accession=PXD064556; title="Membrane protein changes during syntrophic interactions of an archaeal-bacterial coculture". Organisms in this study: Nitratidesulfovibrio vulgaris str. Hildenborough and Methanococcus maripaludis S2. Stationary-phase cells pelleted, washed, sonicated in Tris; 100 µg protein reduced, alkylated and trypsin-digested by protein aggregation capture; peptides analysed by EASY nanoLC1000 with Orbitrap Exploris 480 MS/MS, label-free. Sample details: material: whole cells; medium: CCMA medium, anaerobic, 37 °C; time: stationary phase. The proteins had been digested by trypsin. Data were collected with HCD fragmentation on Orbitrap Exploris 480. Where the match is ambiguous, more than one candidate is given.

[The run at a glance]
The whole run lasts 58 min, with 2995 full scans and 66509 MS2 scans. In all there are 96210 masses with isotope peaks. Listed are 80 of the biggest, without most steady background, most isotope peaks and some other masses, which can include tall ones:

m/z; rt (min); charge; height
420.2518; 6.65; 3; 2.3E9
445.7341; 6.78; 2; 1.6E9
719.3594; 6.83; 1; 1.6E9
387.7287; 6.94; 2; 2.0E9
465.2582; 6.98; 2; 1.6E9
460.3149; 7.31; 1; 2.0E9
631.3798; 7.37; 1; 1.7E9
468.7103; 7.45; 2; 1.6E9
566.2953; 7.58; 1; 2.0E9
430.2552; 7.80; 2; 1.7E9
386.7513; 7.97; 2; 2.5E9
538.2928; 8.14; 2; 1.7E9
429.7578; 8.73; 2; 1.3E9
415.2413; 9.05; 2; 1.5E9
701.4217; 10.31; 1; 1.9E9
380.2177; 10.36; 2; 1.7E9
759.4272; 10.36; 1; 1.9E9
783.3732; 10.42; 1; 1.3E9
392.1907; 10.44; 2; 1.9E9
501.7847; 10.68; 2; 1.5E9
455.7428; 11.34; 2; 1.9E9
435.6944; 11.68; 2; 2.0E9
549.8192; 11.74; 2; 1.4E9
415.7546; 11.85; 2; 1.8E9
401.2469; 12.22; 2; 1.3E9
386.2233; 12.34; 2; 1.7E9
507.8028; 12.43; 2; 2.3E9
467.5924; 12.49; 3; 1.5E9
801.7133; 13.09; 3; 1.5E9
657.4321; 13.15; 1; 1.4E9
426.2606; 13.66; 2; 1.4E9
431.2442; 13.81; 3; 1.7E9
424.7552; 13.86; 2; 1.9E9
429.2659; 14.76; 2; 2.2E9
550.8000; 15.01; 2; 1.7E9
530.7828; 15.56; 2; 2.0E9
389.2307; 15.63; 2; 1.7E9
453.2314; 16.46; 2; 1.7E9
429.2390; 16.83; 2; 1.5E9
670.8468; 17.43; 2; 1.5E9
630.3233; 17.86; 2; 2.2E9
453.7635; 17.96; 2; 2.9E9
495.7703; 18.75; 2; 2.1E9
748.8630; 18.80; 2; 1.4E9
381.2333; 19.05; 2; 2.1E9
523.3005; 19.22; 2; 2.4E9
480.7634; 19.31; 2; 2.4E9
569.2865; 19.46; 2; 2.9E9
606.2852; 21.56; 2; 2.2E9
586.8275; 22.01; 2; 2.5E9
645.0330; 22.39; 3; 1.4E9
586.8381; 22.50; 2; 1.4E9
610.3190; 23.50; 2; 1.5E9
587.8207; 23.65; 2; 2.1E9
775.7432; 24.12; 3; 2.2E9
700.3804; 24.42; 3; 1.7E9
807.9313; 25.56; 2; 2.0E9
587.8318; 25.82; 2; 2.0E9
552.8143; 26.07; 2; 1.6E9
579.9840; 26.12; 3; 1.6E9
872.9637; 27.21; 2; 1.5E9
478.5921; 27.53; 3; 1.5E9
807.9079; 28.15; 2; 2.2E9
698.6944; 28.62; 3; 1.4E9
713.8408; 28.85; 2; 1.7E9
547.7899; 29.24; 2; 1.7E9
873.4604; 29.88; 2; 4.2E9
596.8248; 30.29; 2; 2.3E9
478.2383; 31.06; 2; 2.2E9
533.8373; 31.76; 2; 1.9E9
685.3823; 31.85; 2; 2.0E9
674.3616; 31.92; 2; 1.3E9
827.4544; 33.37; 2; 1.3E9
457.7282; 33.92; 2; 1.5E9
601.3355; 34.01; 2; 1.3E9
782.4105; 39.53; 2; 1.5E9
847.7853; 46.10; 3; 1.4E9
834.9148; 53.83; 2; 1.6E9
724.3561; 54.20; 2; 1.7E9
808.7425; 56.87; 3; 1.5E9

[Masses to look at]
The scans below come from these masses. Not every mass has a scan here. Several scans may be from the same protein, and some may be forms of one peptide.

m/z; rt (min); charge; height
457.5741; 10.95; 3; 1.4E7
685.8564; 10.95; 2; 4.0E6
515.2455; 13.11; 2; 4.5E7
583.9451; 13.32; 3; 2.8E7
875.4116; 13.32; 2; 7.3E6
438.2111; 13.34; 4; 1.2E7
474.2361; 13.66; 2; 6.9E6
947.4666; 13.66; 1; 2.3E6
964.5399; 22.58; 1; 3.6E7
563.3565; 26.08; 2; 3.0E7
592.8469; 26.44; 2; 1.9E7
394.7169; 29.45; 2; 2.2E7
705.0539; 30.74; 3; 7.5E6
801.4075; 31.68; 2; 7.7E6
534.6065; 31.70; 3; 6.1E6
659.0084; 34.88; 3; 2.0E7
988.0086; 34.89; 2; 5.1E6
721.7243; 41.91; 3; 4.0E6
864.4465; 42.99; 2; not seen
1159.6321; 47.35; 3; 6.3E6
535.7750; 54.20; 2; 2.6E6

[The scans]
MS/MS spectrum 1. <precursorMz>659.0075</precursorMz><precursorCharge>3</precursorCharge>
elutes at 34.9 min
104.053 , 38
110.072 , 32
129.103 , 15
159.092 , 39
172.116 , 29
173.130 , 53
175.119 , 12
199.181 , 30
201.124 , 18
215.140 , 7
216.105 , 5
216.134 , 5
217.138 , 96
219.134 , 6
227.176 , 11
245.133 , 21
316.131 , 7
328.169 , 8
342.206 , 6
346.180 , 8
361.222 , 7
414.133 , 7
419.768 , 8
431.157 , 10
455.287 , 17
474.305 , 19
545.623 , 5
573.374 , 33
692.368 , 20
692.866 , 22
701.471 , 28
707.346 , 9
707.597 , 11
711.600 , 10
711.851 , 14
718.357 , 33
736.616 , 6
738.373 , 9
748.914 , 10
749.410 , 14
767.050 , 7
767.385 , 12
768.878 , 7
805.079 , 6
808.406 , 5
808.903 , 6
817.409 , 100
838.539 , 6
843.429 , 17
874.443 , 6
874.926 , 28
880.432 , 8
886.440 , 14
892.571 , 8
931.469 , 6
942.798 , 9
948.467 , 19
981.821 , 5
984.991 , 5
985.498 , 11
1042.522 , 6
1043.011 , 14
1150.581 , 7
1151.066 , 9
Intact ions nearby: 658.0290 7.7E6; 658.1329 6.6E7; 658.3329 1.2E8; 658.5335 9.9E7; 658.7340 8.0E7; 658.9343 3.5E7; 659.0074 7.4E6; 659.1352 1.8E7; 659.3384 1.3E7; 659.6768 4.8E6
Fragment ions: 175.12 y1 +R | 718.36 y12^2 | 768.88 y13^2 +T | 817.41 y14^2 +P | 874.93 y15^2 +D | 931.47 y16^2 +L | 227.18 b2 +LL | 342.21 b3 +D | 808.41 y14-18^2 | 808.90 y14-17^2 | 199.18 a2 | 104.05 imm(M)
Candidate sequences:
#1 LLDPTPFELSGMVDRER [90%]
Likely interfering peptide: MLTVWEDLSKDGYDHLTEEDAHKVLSVR (5+), giving 245.13 b2 | 346.18 b3 | 361.22 y3 | 474.31 y4 | 573.37 y5 | 701.47 y6

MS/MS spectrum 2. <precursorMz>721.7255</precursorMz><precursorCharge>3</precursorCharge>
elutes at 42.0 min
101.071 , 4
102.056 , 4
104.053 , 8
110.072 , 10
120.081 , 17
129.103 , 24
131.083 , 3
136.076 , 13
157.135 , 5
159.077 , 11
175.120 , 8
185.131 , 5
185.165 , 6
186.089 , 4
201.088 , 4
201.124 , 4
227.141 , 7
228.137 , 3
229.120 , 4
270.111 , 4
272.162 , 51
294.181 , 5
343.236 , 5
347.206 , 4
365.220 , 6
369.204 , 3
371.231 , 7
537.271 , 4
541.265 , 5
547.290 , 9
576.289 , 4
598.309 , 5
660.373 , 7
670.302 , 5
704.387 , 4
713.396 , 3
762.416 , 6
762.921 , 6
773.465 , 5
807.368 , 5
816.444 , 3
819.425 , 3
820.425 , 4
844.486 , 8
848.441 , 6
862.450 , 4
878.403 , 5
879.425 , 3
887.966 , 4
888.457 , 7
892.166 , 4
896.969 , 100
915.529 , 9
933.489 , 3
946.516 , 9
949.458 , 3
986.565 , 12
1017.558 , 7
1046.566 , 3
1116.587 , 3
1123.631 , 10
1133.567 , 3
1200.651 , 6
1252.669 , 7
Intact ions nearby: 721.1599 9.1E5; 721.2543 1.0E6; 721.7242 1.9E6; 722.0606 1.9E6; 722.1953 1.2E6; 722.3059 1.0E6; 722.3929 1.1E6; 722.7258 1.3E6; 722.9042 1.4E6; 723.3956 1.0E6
Fragment ions: 175.12 y1 +R | 347.21 y3 +AT | 547.29 y5 +AE | 660.37 y6 +I | 773.47 y7 +I | 844.49 y8 +A | 915.53 y9 +A | 986.57 y10 +A | 1123.63 y11 +H | 1252.67 y12 +E | 762.42 y15^2 +TGL | 848.44 y17^2 +GD | 896.97 y18^2 +P | 946.52 y19^2 +V | 159.08 b2 +SA | 272.16 b3 +L | 371.23 b4 +V | 887.97 y18-18^2 | 888.46 y18-17^2 | 131.08 a2 | 343.24 a4 | 157.14 int. AL-28 | 185.13 int. AL | 201.09 int. AE | 270.11 int. PGD | 541.27 int. PGDTGL | 102.06 imm(E) | 110.07 imm(H) | 762.92 y15^2 M+1
Candidate sequences:
#1 SALVPGDTGLEHAAAIIAEATR [99%]

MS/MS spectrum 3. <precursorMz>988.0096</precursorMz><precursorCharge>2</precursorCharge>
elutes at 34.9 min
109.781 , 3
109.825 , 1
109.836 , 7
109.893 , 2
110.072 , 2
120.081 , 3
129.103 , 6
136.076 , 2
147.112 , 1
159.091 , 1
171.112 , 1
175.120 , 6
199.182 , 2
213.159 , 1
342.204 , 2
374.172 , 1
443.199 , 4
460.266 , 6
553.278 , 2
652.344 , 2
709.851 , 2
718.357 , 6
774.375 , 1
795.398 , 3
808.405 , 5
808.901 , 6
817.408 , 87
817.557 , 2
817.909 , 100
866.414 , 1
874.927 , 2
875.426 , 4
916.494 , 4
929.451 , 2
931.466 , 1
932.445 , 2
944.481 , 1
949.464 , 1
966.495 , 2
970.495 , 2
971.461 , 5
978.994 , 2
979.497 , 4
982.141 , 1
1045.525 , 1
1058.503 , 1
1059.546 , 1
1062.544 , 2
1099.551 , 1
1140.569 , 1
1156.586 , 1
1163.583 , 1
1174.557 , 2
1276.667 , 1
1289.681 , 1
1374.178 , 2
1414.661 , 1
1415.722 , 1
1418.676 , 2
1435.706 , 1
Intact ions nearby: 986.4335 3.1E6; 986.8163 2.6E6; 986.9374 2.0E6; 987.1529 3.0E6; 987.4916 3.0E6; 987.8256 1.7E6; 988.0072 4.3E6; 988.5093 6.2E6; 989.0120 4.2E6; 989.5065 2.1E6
Same neutral mass as scan 1, at another charge and at about the same time. Recurring here: that scan's b3, y1, y12^2, y14^2, y15^2 and y16^2.
Fragment ions: 175.12 y1 +R | 460.27 y3 +RE | 949.46 y8 | 1062.54 y9 +L | 1435.71 y12 +PFE | 718.36 y12^2 | 817.41 y14^2 +PT | 874.93 y15^2 +D | 931.47 y16^2 +L | 342.20 b3 +LLD | 1045.53 y9-17 | 1174.56 y10-17 | 1418.68 y12-17 | 709.85 y12-17^2 | 808.41 y14-18^2 | 808.90 y14-17^2 | 866.41 y15-17^2 | 199.18 a2 | 978.99 p-18^2 | 979.50 p-17^2 | 374.17 int. PFE | 120.08 imm(F) | 817.91 y14^2 M+1
Candidate sequences:
#1 LLDPTPFELSGMVDRER [99%]

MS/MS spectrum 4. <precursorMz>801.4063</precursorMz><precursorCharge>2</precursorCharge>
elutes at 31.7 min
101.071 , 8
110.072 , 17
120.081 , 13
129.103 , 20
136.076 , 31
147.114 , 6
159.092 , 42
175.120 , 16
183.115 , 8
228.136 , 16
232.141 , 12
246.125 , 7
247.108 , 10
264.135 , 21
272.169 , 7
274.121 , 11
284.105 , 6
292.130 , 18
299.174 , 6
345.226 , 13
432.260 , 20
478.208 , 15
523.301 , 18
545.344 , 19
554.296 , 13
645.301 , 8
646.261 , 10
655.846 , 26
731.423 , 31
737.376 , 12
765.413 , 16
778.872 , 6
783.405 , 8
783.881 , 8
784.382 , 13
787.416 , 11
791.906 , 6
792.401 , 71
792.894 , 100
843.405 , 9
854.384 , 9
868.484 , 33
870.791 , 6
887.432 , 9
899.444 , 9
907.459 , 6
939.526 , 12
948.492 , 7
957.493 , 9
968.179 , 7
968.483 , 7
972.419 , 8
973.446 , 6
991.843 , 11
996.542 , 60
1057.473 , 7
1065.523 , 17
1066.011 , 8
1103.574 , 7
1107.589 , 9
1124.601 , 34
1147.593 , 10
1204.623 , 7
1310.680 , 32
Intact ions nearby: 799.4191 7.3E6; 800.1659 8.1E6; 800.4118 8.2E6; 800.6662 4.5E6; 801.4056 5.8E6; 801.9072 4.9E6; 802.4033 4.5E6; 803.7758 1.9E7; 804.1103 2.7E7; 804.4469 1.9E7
Fragment ions: 175.12 y1 +R | 232.14 y2 +G | 345.23 y3 +I | 432.26 y4 +S | 545.34 y5 +L | 731.42 y6 +W | 868.48 y7 +H | 939.53 y8 +A | 996.54 y9 +G | 1124.60 y10 +Q | 1310.68 y11 +W | 655.85 y11^2 | 737.38 y12^2 +Y | 292.13 b2 +QY | 478.21 b3 +W | 1057.47 b8 | 554.30 y10-17^2 | 274.12 b2-18 | 646.26 b5-17 | 101.07 a1 | 264.14 a2 | 792.40 p-18^2 | 792.89 p-17^2 | 110.07 imm(H) | 136.08 imm(Y) | 159.09 imm(W)
Candidate sequences:
#1 QYWQGAHWLSIGR [99%]

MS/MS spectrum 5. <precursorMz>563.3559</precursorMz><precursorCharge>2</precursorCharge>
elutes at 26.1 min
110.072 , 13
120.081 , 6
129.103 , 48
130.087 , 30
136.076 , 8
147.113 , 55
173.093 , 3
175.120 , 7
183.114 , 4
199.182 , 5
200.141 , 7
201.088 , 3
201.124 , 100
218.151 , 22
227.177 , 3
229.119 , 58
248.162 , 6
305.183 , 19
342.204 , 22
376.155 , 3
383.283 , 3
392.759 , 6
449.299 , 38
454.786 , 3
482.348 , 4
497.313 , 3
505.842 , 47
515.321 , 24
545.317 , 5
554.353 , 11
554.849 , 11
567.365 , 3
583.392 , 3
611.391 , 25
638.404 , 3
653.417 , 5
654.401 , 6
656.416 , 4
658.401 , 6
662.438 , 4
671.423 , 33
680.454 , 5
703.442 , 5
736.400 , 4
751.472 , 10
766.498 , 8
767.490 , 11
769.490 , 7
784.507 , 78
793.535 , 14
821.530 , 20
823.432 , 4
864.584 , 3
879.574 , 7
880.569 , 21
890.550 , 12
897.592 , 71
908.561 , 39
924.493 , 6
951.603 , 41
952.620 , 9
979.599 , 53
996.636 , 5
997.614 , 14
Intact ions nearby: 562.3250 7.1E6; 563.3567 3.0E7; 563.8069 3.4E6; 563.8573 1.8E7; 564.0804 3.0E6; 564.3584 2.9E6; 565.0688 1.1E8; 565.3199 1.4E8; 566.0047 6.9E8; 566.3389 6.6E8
Fragment ions: 147.11 y1 +K | 218.15 y2 +A | 305.18 y3 +S | 515.32 y5 +PL | 671.42 y6 +R | 784.51 y7 +L | 392.76 y7^2 | 897.59 y8 +L | 449.30 y8^2 | 505.84 y9^2 +L | 229.12 b2 +DL | 342.20 b3 +L | 611.39 b5 +LR | 821.53 b7 +PL | 908.56 b8 +S | 454.79 b8^2 | 979.60 b9 +A | 129.10 y1-18 | 130.09 y1-17 | 200.14 y2-18 | 497.31 y5-18 | 653.42 y6-18 | 654.40 y6-17 | 766.50 y7-18 | 879.57 y8-18 | 880.57 y8-17 | 890.55 b8-18 | 201.12 a2 | 583.39 a5 | 793.54 a7 | 951.60 a9 | 554.35 p-18^2 | 199.18 int. LL-28 | 227.18 int. LL
Candidate sequences:
#1 DLLLRPLSAK [99%]

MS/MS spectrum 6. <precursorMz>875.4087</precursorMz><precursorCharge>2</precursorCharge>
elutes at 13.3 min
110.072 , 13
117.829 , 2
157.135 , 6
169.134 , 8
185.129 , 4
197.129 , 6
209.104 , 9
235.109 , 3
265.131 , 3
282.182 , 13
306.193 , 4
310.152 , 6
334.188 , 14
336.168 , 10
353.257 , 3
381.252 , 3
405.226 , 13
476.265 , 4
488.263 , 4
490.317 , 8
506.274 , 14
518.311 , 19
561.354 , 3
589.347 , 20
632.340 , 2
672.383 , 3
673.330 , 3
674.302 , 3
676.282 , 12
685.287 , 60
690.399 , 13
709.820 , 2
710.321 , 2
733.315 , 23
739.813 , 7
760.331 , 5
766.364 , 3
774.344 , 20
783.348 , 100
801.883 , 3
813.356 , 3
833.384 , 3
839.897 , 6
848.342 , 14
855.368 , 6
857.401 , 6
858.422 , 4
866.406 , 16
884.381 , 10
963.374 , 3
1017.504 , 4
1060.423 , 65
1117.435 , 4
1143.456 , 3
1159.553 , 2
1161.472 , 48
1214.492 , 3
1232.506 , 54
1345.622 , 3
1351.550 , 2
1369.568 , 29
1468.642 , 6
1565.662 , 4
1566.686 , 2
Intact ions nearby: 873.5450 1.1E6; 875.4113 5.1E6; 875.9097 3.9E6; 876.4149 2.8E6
Fragment ions: 733.32 y7 | 848.34 y8 +D | 963.37 y9 +D | 1060.42 y10 +P | 1161.47 y11 +T | 1232.51 y12 +A | 1369.57 y13 +H | 685.29 y13^2 | 1468.64 y14 +V | 783.35 y15^2 +P | 839.90 y16^2 +L | 185.13 b2 +AL | 282.18 b3 +P | 381.25 b4 +V | 518.31 b5 +H | 589.35 b6 +A | 690.40 b7 +T | 1017.50 b10 +PDD | 673.33 b13^2 +GRD | 766.36 b15^2 +GE | 801.88 b16^2 +A | 1143.46 y11-18 | 1214.49 y12-18 | 1351.55 y13-18 | 774.34 y15-18^2 | 672.38 b7-18 | 157.14 a2 | 353.26 a4 | 490.32 a5 | 561.35 a6 | 866.41 p-18^2 | 169.13 int. PV-28 | 197.13 int. PV | 209.10 int. HA | 310.15 int. HAT | 334.19 int. PVH | 405.23 int. PVHA | 506.27 int. PVHAT | 110.07 imm(H)
Candidate sequences:
#1 ALPVHATPDDGRDGEAE [99%]

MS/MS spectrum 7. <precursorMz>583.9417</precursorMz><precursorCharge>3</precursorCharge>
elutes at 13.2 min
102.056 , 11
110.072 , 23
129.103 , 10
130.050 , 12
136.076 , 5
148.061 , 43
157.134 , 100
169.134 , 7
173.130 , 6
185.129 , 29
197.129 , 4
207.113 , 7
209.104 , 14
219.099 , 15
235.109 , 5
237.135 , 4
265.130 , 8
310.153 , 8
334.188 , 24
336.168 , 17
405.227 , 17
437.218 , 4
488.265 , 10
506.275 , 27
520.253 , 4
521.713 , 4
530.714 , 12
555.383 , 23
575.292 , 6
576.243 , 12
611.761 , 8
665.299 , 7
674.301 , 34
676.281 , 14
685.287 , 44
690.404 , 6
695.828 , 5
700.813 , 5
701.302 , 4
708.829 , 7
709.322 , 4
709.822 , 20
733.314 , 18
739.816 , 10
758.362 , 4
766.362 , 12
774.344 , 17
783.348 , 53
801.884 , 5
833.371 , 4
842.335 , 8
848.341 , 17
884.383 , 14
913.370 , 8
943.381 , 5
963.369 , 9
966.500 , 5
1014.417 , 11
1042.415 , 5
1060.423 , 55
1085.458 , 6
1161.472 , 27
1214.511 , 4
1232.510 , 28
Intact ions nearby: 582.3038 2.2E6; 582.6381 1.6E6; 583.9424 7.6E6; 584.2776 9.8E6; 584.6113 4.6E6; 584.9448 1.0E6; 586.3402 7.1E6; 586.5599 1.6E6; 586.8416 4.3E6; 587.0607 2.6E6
The same neutral mass as scan 6, at another charge and at about the same time. The peaks in common include scan 6's y7, y8, y9, y10, y11, y12, y13^2 and y15^2.
Fragment ions: 148.06 y1 +E | 219.10 y2 +A | 733.31 y7 | 848.34 y8 +D | 963.37 y9 +D | 1060.42 y10 +P | 530.71 y10^2 | 1161.47 y11 +T | 1232.51 y12 +A | 685.29 y13^2 +H | 783.35 y15^2 +PV | 185.13 b2 +AL | 766.36 b15^2 | 801.88 b16^2 +A | 130.05 y1-18 | 1042.42 y10-18 | 521.71 y10-18^2 | 774.34 y15-18^2 | 157.13 a2 | 169.13 int. PV-28 | 197.13 int. PV | 209.10 int. HA | 237.14 int. VH | 310.15 int. HAT | 334.19 int. PVH | 405.23 int. PVHA | 506.28 int. PVHAT | 102.06 imm(E) | 110.07 imm(H)
Candidate sequences:
#1 ALPVHATPDDGRDGEAE [99%]

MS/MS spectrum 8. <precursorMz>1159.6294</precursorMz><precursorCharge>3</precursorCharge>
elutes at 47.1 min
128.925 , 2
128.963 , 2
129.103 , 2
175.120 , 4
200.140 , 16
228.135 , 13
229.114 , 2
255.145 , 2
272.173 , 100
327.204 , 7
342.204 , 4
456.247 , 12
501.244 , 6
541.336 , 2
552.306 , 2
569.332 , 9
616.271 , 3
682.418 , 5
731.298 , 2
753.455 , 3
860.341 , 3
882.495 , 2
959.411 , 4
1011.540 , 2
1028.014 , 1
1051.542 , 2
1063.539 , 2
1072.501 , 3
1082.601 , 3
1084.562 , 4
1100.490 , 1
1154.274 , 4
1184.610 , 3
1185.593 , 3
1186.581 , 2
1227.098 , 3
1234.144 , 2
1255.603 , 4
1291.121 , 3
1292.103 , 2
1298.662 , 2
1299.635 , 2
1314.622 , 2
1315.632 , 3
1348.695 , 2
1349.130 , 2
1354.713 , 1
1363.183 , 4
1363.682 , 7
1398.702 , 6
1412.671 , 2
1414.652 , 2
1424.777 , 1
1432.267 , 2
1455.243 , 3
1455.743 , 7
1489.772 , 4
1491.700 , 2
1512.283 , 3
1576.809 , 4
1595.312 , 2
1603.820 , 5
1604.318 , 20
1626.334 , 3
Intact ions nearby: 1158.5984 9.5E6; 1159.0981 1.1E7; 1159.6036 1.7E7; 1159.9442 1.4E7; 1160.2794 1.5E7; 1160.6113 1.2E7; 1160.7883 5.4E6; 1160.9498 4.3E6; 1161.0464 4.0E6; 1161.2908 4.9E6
Fragment ions: none made
Candidate sequences: unidentified
A peptide near this m/z would explain some peaks: NIVELLAEEVNKAGGINGNKVELIVEDDGGDPR (3+), giving 175.12 y1 | 228.14 b2 | 272.17 y2 | 327.20 b3 | 456.25 b4 | 501.24 y5 | 569.33 b5 | 616.27 y6 | 682.42 b6 | 731.30 y7 | 753.46 b7 | 860.34 y8 | 882.50 b8 | 959.41 y9 | 1011.54 b9 | 1314.62 y12

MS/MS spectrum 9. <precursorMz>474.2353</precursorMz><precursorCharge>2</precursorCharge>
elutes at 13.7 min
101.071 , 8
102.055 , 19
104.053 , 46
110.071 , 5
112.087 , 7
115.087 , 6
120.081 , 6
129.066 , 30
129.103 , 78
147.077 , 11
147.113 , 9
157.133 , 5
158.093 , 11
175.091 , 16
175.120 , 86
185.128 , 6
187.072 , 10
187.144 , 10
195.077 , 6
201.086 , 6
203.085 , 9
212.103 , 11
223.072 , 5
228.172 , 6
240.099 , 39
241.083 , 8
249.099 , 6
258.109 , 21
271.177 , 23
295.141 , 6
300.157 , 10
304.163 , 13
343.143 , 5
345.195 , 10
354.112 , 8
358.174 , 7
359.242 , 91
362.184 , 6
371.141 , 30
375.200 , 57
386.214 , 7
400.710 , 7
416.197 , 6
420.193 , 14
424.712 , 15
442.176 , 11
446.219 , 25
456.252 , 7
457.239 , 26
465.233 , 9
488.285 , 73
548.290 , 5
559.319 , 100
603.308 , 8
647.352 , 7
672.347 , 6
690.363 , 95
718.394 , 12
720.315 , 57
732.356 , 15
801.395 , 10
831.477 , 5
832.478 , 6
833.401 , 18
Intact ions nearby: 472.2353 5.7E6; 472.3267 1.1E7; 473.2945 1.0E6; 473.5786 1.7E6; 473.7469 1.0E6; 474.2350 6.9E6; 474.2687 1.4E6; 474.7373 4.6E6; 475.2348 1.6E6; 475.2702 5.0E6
Fragment ions: 175.12 y1 +R | 304.16 y2 +E | 375.20 y3 +A | 488.29 y4 +L | 559.32 y5 +A | 690.36 y6 +M | 258.11 b2 +EQ | 158.09 y1-17 | 358.17 y3-17 | 672.35 y6-18 | 801.40 y7-17 | 400.71 y7-18^2 | 240.10 b2-18 | 241.08 b2-17 | 371.14 b3-18 | 442.18 b4-18 | 102.06 a1 | 465.23 p-18^2 | 157.13 int. AL-28 | 175.09 int. MA-28 | 185.13 int. AL | 201.09 int. AE | 203.09 int. MA | 101.07 imm(Q) | 104.05 imm(M) | 112.09 imm(R-17)
Candidate sequences:
#1 EQMALAER [99%]

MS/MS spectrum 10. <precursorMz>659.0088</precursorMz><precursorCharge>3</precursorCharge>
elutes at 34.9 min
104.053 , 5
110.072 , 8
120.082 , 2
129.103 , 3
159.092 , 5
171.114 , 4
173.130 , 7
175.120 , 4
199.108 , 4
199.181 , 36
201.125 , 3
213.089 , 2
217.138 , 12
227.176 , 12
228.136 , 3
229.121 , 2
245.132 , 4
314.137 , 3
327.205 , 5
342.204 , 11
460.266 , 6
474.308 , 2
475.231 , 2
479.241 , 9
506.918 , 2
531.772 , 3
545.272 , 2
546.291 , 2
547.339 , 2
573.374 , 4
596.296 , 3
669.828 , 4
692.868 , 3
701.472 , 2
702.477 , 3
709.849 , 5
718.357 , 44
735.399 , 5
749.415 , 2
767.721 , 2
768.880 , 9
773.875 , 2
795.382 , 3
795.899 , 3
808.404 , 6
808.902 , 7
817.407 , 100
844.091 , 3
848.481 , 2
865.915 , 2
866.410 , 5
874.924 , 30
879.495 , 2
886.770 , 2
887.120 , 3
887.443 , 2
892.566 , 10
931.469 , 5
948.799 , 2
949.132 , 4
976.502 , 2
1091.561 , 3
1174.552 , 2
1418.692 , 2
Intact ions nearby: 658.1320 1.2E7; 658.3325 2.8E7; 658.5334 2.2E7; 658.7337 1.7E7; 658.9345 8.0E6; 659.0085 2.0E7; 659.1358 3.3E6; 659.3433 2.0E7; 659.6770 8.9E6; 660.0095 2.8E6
Same neutral mass as scan 3, at another charge and at about the same time. Recurring here: scan 3's b3, y1, y3, y12^2, y14^2, y15^2 and y16^2.
Fragment ions: 175.12 y1 +R | 460.27 y3 +RE | 475.23 y8^2 | 531.77 y9^2 +L | 596.30 y10^2 +E | 669.83 y11^2 +F | 718.36 y12^2 +P | 768.88 y13^2 +T | 817.41 y14^2 +P | 545.27 y14^3 | 874.92 y15^2 +D | 931.47 y16^2 +L | 227.18 b2 +LL | 342.20 b3 +D | 1174.55 y10-17 | 1418.69 y12-17 | 709.85 y12-17^2 | 808.40 y14-18^2 | 808.90 y14-17^2 | 865.92 y15-18^2 | 866.41 y15-17^2 | 199.18 a2 | 171.11 int. PT-28 | 173.13 int. LS-28 | 199.11 int. PT | 201.13 int. LS | 213.09 int. DP | 229.12 int. LD | 314.14 int. DPT | 104.05 imm(M) | 120.08 imm(F)
Candidate sequences:
#1 LLDPTPFELSGMVDRER [99%]

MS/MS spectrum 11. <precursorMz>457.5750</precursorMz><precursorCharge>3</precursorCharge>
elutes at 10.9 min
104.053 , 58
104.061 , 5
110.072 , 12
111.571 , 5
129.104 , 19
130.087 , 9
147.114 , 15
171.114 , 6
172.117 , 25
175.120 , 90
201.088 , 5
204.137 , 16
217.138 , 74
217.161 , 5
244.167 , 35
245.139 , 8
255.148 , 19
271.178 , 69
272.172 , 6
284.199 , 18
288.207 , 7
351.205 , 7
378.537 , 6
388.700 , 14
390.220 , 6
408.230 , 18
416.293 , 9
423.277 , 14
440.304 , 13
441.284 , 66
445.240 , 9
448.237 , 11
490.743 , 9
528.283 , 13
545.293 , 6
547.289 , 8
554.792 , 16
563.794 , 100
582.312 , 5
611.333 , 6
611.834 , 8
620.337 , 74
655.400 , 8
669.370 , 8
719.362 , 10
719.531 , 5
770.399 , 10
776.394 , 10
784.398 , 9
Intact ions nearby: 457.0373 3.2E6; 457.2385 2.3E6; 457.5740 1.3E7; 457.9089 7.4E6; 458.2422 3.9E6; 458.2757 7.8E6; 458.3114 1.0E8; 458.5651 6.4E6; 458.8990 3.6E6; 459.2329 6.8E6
Fragment ions: 147.11 y1 +K | 204.14 y2 +G | 351.21 y3 +F | 408.23 y4 +G | 545.29 y5 +H | 770.40 y7 +PQ | 528.28 y9^2 +ER | 563.79 y10^2 +A | 620.34 y11^2 +L | 245.14 b2 +ML | 129.10 y1-18 | 130.09 y1-17 | 390.22 y4-18 | 554.79 y10-18^2 | 611.33 y11-18^2 | 611.83 y11-17^2 | 217.14 a2 | 201.09 int. AE | 104.05 imm(M) | 110.07 imm(H)
Candidate sequences:
#1 MLAERPQHGFGK [99%]

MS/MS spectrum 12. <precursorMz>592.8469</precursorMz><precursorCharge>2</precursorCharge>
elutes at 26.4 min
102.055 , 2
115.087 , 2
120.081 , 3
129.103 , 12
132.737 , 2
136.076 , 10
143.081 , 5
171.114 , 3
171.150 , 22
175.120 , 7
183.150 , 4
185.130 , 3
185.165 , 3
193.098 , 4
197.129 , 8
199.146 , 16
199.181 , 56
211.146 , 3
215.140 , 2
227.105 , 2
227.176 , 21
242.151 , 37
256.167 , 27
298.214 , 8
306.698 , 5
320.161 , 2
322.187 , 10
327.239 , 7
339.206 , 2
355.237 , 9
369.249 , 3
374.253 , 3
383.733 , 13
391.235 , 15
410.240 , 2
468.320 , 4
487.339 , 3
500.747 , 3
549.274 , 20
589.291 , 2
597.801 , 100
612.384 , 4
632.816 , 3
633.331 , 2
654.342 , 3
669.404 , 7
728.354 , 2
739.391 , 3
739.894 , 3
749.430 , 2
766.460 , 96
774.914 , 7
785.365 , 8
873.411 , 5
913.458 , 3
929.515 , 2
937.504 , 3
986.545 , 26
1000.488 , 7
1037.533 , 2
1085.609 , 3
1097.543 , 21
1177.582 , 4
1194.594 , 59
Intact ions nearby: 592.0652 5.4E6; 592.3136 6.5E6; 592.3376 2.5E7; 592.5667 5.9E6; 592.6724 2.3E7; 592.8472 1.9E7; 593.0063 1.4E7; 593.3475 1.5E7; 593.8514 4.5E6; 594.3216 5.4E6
Fragment ions: 175.12 y1 +R | 612.38 y6 | 306.70 y6^2 | 669.40 y7 +G | 766.46 y8 +P | 383.73 y8^2 | 929.52 y9 +Y | 986.55 y10 +G | 1085.61 y11 +V | 199.15 b2 +VV | 256.17 b3 +G | 749.43 y8-17 | 171.15 a2 | 320.16 int. VGY | 339.21 int. GPLA | 136.08 imm(Y)
Candidate sequences:
#1 VVGYPGPLAVGR [99%]
Likely interfering peptide: IIAAVIPPSKGNYEFR (3+), giving 227.18 b2 | 298.21 b3 | 322.19 y2 | 369.25 b4 | 468.32 b5 | 785.37 y6 | 913.46 y7 | 1000.49 y8 | 1097.54 y9 | 1194.59 y10

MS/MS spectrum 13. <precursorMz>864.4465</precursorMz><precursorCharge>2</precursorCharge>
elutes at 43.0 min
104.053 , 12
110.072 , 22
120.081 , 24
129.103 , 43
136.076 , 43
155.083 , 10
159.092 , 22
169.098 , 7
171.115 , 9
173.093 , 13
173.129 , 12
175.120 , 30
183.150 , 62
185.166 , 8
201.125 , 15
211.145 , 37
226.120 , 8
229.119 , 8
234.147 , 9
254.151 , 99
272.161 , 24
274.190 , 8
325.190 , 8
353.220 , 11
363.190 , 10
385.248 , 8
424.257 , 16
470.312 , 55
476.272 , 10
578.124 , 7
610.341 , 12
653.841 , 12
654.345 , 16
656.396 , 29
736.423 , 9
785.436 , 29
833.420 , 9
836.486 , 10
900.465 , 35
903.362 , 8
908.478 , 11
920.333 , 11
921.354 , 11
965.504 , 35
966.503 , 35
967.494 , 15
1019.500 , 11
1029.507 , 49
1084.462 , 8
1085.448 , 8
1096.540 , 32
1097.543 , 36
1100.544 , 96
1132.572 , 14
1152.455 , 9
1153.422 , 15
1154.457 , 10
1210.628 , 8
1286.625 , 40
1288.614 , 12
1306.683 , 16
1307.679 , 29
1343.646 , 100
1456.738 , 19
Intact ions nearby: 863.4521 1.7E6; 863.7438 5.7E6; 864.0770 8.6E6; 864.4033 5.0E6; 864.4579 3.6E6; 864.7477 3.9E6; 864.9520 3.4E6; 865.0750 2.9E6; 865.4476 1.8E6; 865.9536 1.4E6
Fragment ions: 175.12 y1 +R | 274.19 y2 +V | 470.31 y4 +PV | 656.40 y5 +W | 785.44 y6 +E | 900.47 y7 +D | 1029.51 y8 +E | 1100.54 y9 +A | 1286.63 y10 +W | 1343.65 y11 +G | 1456.74 y12 +L | 173.09 b2 +AT | 272.16 b3 +V | 385.25 b4 +L | 155.08 b2-18 | 254.15 b3-18 | 424.26 b5-18 | 610.34 b6-18 | 171.12 int. LG | 173.13 int. TV-28 | 201.13 int. TV | 159.09 imm(W)
Candidate sequences:
#1 ATVLGWAEDEWPVVR [99%]

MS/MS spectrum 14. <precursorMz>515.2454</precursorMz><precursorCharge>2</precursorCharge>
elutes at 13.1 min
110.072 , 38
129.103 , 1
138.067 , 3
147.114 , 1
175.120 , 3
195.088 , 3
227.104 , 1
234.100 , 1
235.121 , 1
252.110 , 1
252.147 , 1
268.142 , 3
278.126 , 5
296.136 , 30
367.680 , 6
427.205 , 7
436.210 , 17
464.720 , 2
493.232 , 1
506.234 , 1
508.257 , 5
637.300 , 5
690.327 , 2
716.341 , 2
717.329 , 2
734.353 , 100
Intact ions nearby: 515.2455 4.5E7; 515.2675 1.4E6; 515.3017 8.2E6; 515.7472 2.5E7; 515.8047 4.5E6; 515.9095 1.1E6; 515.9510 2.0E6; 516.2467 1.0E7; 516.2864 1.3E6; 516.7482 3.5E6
Fragment ions: none made
Candidate sequences: no reliable match

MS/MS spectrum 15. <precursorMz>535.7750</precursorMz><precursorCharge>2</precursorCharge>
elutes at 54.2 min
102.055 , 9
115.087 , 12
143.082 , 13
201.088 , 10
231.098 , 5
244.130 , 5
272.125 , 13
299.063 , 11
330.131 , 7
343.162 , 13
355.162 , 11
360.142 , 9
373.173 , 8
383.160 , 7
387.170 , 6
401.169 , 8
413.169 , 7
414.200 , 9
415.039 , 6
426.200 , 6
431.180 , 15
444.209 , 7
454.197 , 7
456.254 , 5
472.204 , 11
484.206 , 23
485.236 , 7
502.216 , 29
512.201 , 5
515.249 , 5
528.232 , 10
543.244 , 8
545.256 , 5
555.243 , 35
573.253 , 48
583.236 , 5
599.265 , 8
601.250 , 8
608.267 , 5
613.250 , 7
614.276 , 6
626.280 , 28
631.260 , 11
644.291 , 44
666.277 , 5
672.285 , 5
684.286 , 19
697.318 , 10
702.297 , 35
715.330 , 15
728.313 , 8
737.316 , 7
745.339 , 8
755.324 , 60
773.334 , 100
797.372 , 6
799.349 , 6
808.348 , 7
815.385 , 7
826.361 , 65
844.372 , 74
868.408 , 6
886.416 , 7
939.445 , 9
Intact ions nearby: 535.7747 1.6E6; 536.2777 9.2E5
Fragment ions: 939.45 y9-18 | 102.06 imm(E)
Candidate sequences:
#1 LEAAEVDAPR [60%]

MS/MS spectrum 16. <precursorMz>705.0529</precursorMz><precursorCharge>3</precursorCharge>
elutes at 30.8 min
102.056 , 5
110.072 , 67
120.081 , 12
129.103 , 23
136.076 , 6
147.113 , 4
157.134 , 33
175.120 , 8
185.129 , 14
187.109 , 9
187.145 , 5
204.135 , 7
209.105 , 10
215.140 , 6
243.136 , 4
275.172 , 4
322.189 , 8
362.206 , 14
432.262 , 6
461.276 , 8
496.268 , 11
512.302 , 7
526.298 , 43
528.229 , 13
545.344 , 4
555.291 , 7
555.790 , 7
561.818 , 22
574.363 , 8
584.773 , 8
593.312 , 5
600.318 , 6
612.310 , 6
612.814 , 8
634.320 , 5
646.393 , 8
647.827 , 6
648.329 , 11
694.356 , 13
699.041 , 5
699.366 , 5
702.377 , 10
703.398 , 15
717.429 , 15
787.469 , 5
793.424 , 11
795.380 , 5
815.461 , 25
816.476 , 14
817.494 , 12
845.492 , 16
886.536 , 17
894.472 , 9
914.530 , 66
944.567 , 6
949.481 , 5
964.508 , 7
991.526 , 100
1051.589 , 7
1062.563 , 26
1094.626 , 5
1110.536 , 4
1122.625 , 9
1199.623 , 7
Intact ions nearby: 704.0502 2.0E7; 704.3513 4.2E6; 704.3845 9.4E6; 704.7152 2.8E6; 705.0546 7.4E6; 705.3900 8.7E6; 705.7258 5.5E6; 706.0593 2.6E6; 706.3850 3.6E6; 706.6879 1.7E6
Fragment ions: 175.12 y1 +R | 322.19 y2 +F | 593.31 y5 +AAE | 694.36 y6 +T | 793.42 y7 +V | 894.47 y8 +T | 991.53 y9 +P | 496.27 y9^2 | 1062.56 y10 +A | 1199.62 y11 +H | 600.32 y11^2 | 702.38 b5 | 815.46 b6 +L | 914.53 b7 +V | 1051.59 b8 +H | 526.30 b8^2 | 1122.63 b9 +A | 561.82 b9^2 | 787.47 a6 | 886.54 a7 | 1094.63 a9 | 209.11 int. HA | 102.06 imm(E) | 110.07 imm(H) | 120.08 imm(F) | 136.08 imm(Y)
Candidate sequences:
#1 RYWPVLVHAPTVTAAEFR [99%]
Likely interfering peptide: AIEKVHDSLDNALELVSAGK (3+), giving 147.11 y1 | 185.13 b2 | 204.14 y2 | 275.17 y3 | 362.21 y4 | 461.28 y5 | 574.36 y6 | 703.40 y7

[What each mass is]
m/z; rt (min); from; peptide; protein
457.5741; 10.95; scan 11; MLAERPQHGFGK; Thil AANH domain-containing protein (Q72D39)
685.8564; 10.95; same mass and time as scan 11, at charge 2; MLAERPQHGFGK; Thil AANH domain-containing protein (Q72D39)
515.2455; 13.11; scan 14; unassigned; -
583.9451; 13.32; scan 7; ALPVHATPDDGRDGEAE; Thil AANH domain-containing protein (Q72D39)
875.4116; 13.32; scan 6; ALPVHATPDDGRDGEAE; Thil AANH domain-containing protein (Q72D39)
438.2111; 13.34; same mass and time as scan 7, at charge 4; ALPVHATPDDGRDGEAE; Thil AANH domain-containing protein (Q72D39)
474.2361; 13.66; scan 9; EQMALAER; Thil AANH domain-containing protein (Q72D39)
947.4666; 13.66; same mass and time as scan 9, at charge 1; EQMALAER; Thil AANH domain-containing protein (Q72D39)
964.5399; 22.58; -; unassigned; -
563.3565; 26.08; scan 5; DLLLRPLSAK; Thil AANH domain-containing protein (Q72D39)
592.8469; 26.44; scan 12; VVGYPGPLAVGR; Thil AANH domain-containing protein (Q72D39)
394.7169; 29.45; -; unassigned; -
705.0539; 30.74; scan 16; RYWPVLVHAPTVTAAEFR; Thil AANH domain-containing protein (Q72D39)
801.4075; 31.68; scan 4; QYWQGAHWLSIGR; Thil AANH domain-containing protein (Q72D39)
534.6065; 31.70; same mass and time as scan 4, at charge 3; QYWQGAHWLSIGR; Thil AANH domain-containing protein (Q72D39)
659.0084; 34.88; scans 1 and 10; LLDPTPFELSGMVDRER; Thil AANH domain-containing protein (Q72D39)
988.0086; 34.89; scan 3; LLDPTPFELSGMVDRER; Thil AANH domain-containing protein (Q72D39)
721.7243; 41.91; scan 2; SALVPGDTGLEHAAAIIAEATR; prmC
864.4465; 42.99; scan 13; ATVLGWAEDEWPVVR; Thil AANH domain-containing protein (Q72D39)
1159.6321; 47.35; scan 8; unassigned; -
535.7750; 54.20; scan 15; LEAAEVDAPR (uncertain); prmC, if the peptide is right

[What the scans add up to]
- Scans 1, 3, 4, 5, 6, 7, 9, 10, 11, 12, 13 and 16: 9 peptides of Thil AANH domain-containing protein (DVU_1091, Q72D39, Nitratidesulfovibrio vulgaris). These scans cover residues 71-82, 139-165, 176-183, 206-223, 230-242, 263-274, 327-341 and 352-368 of its 368 residues.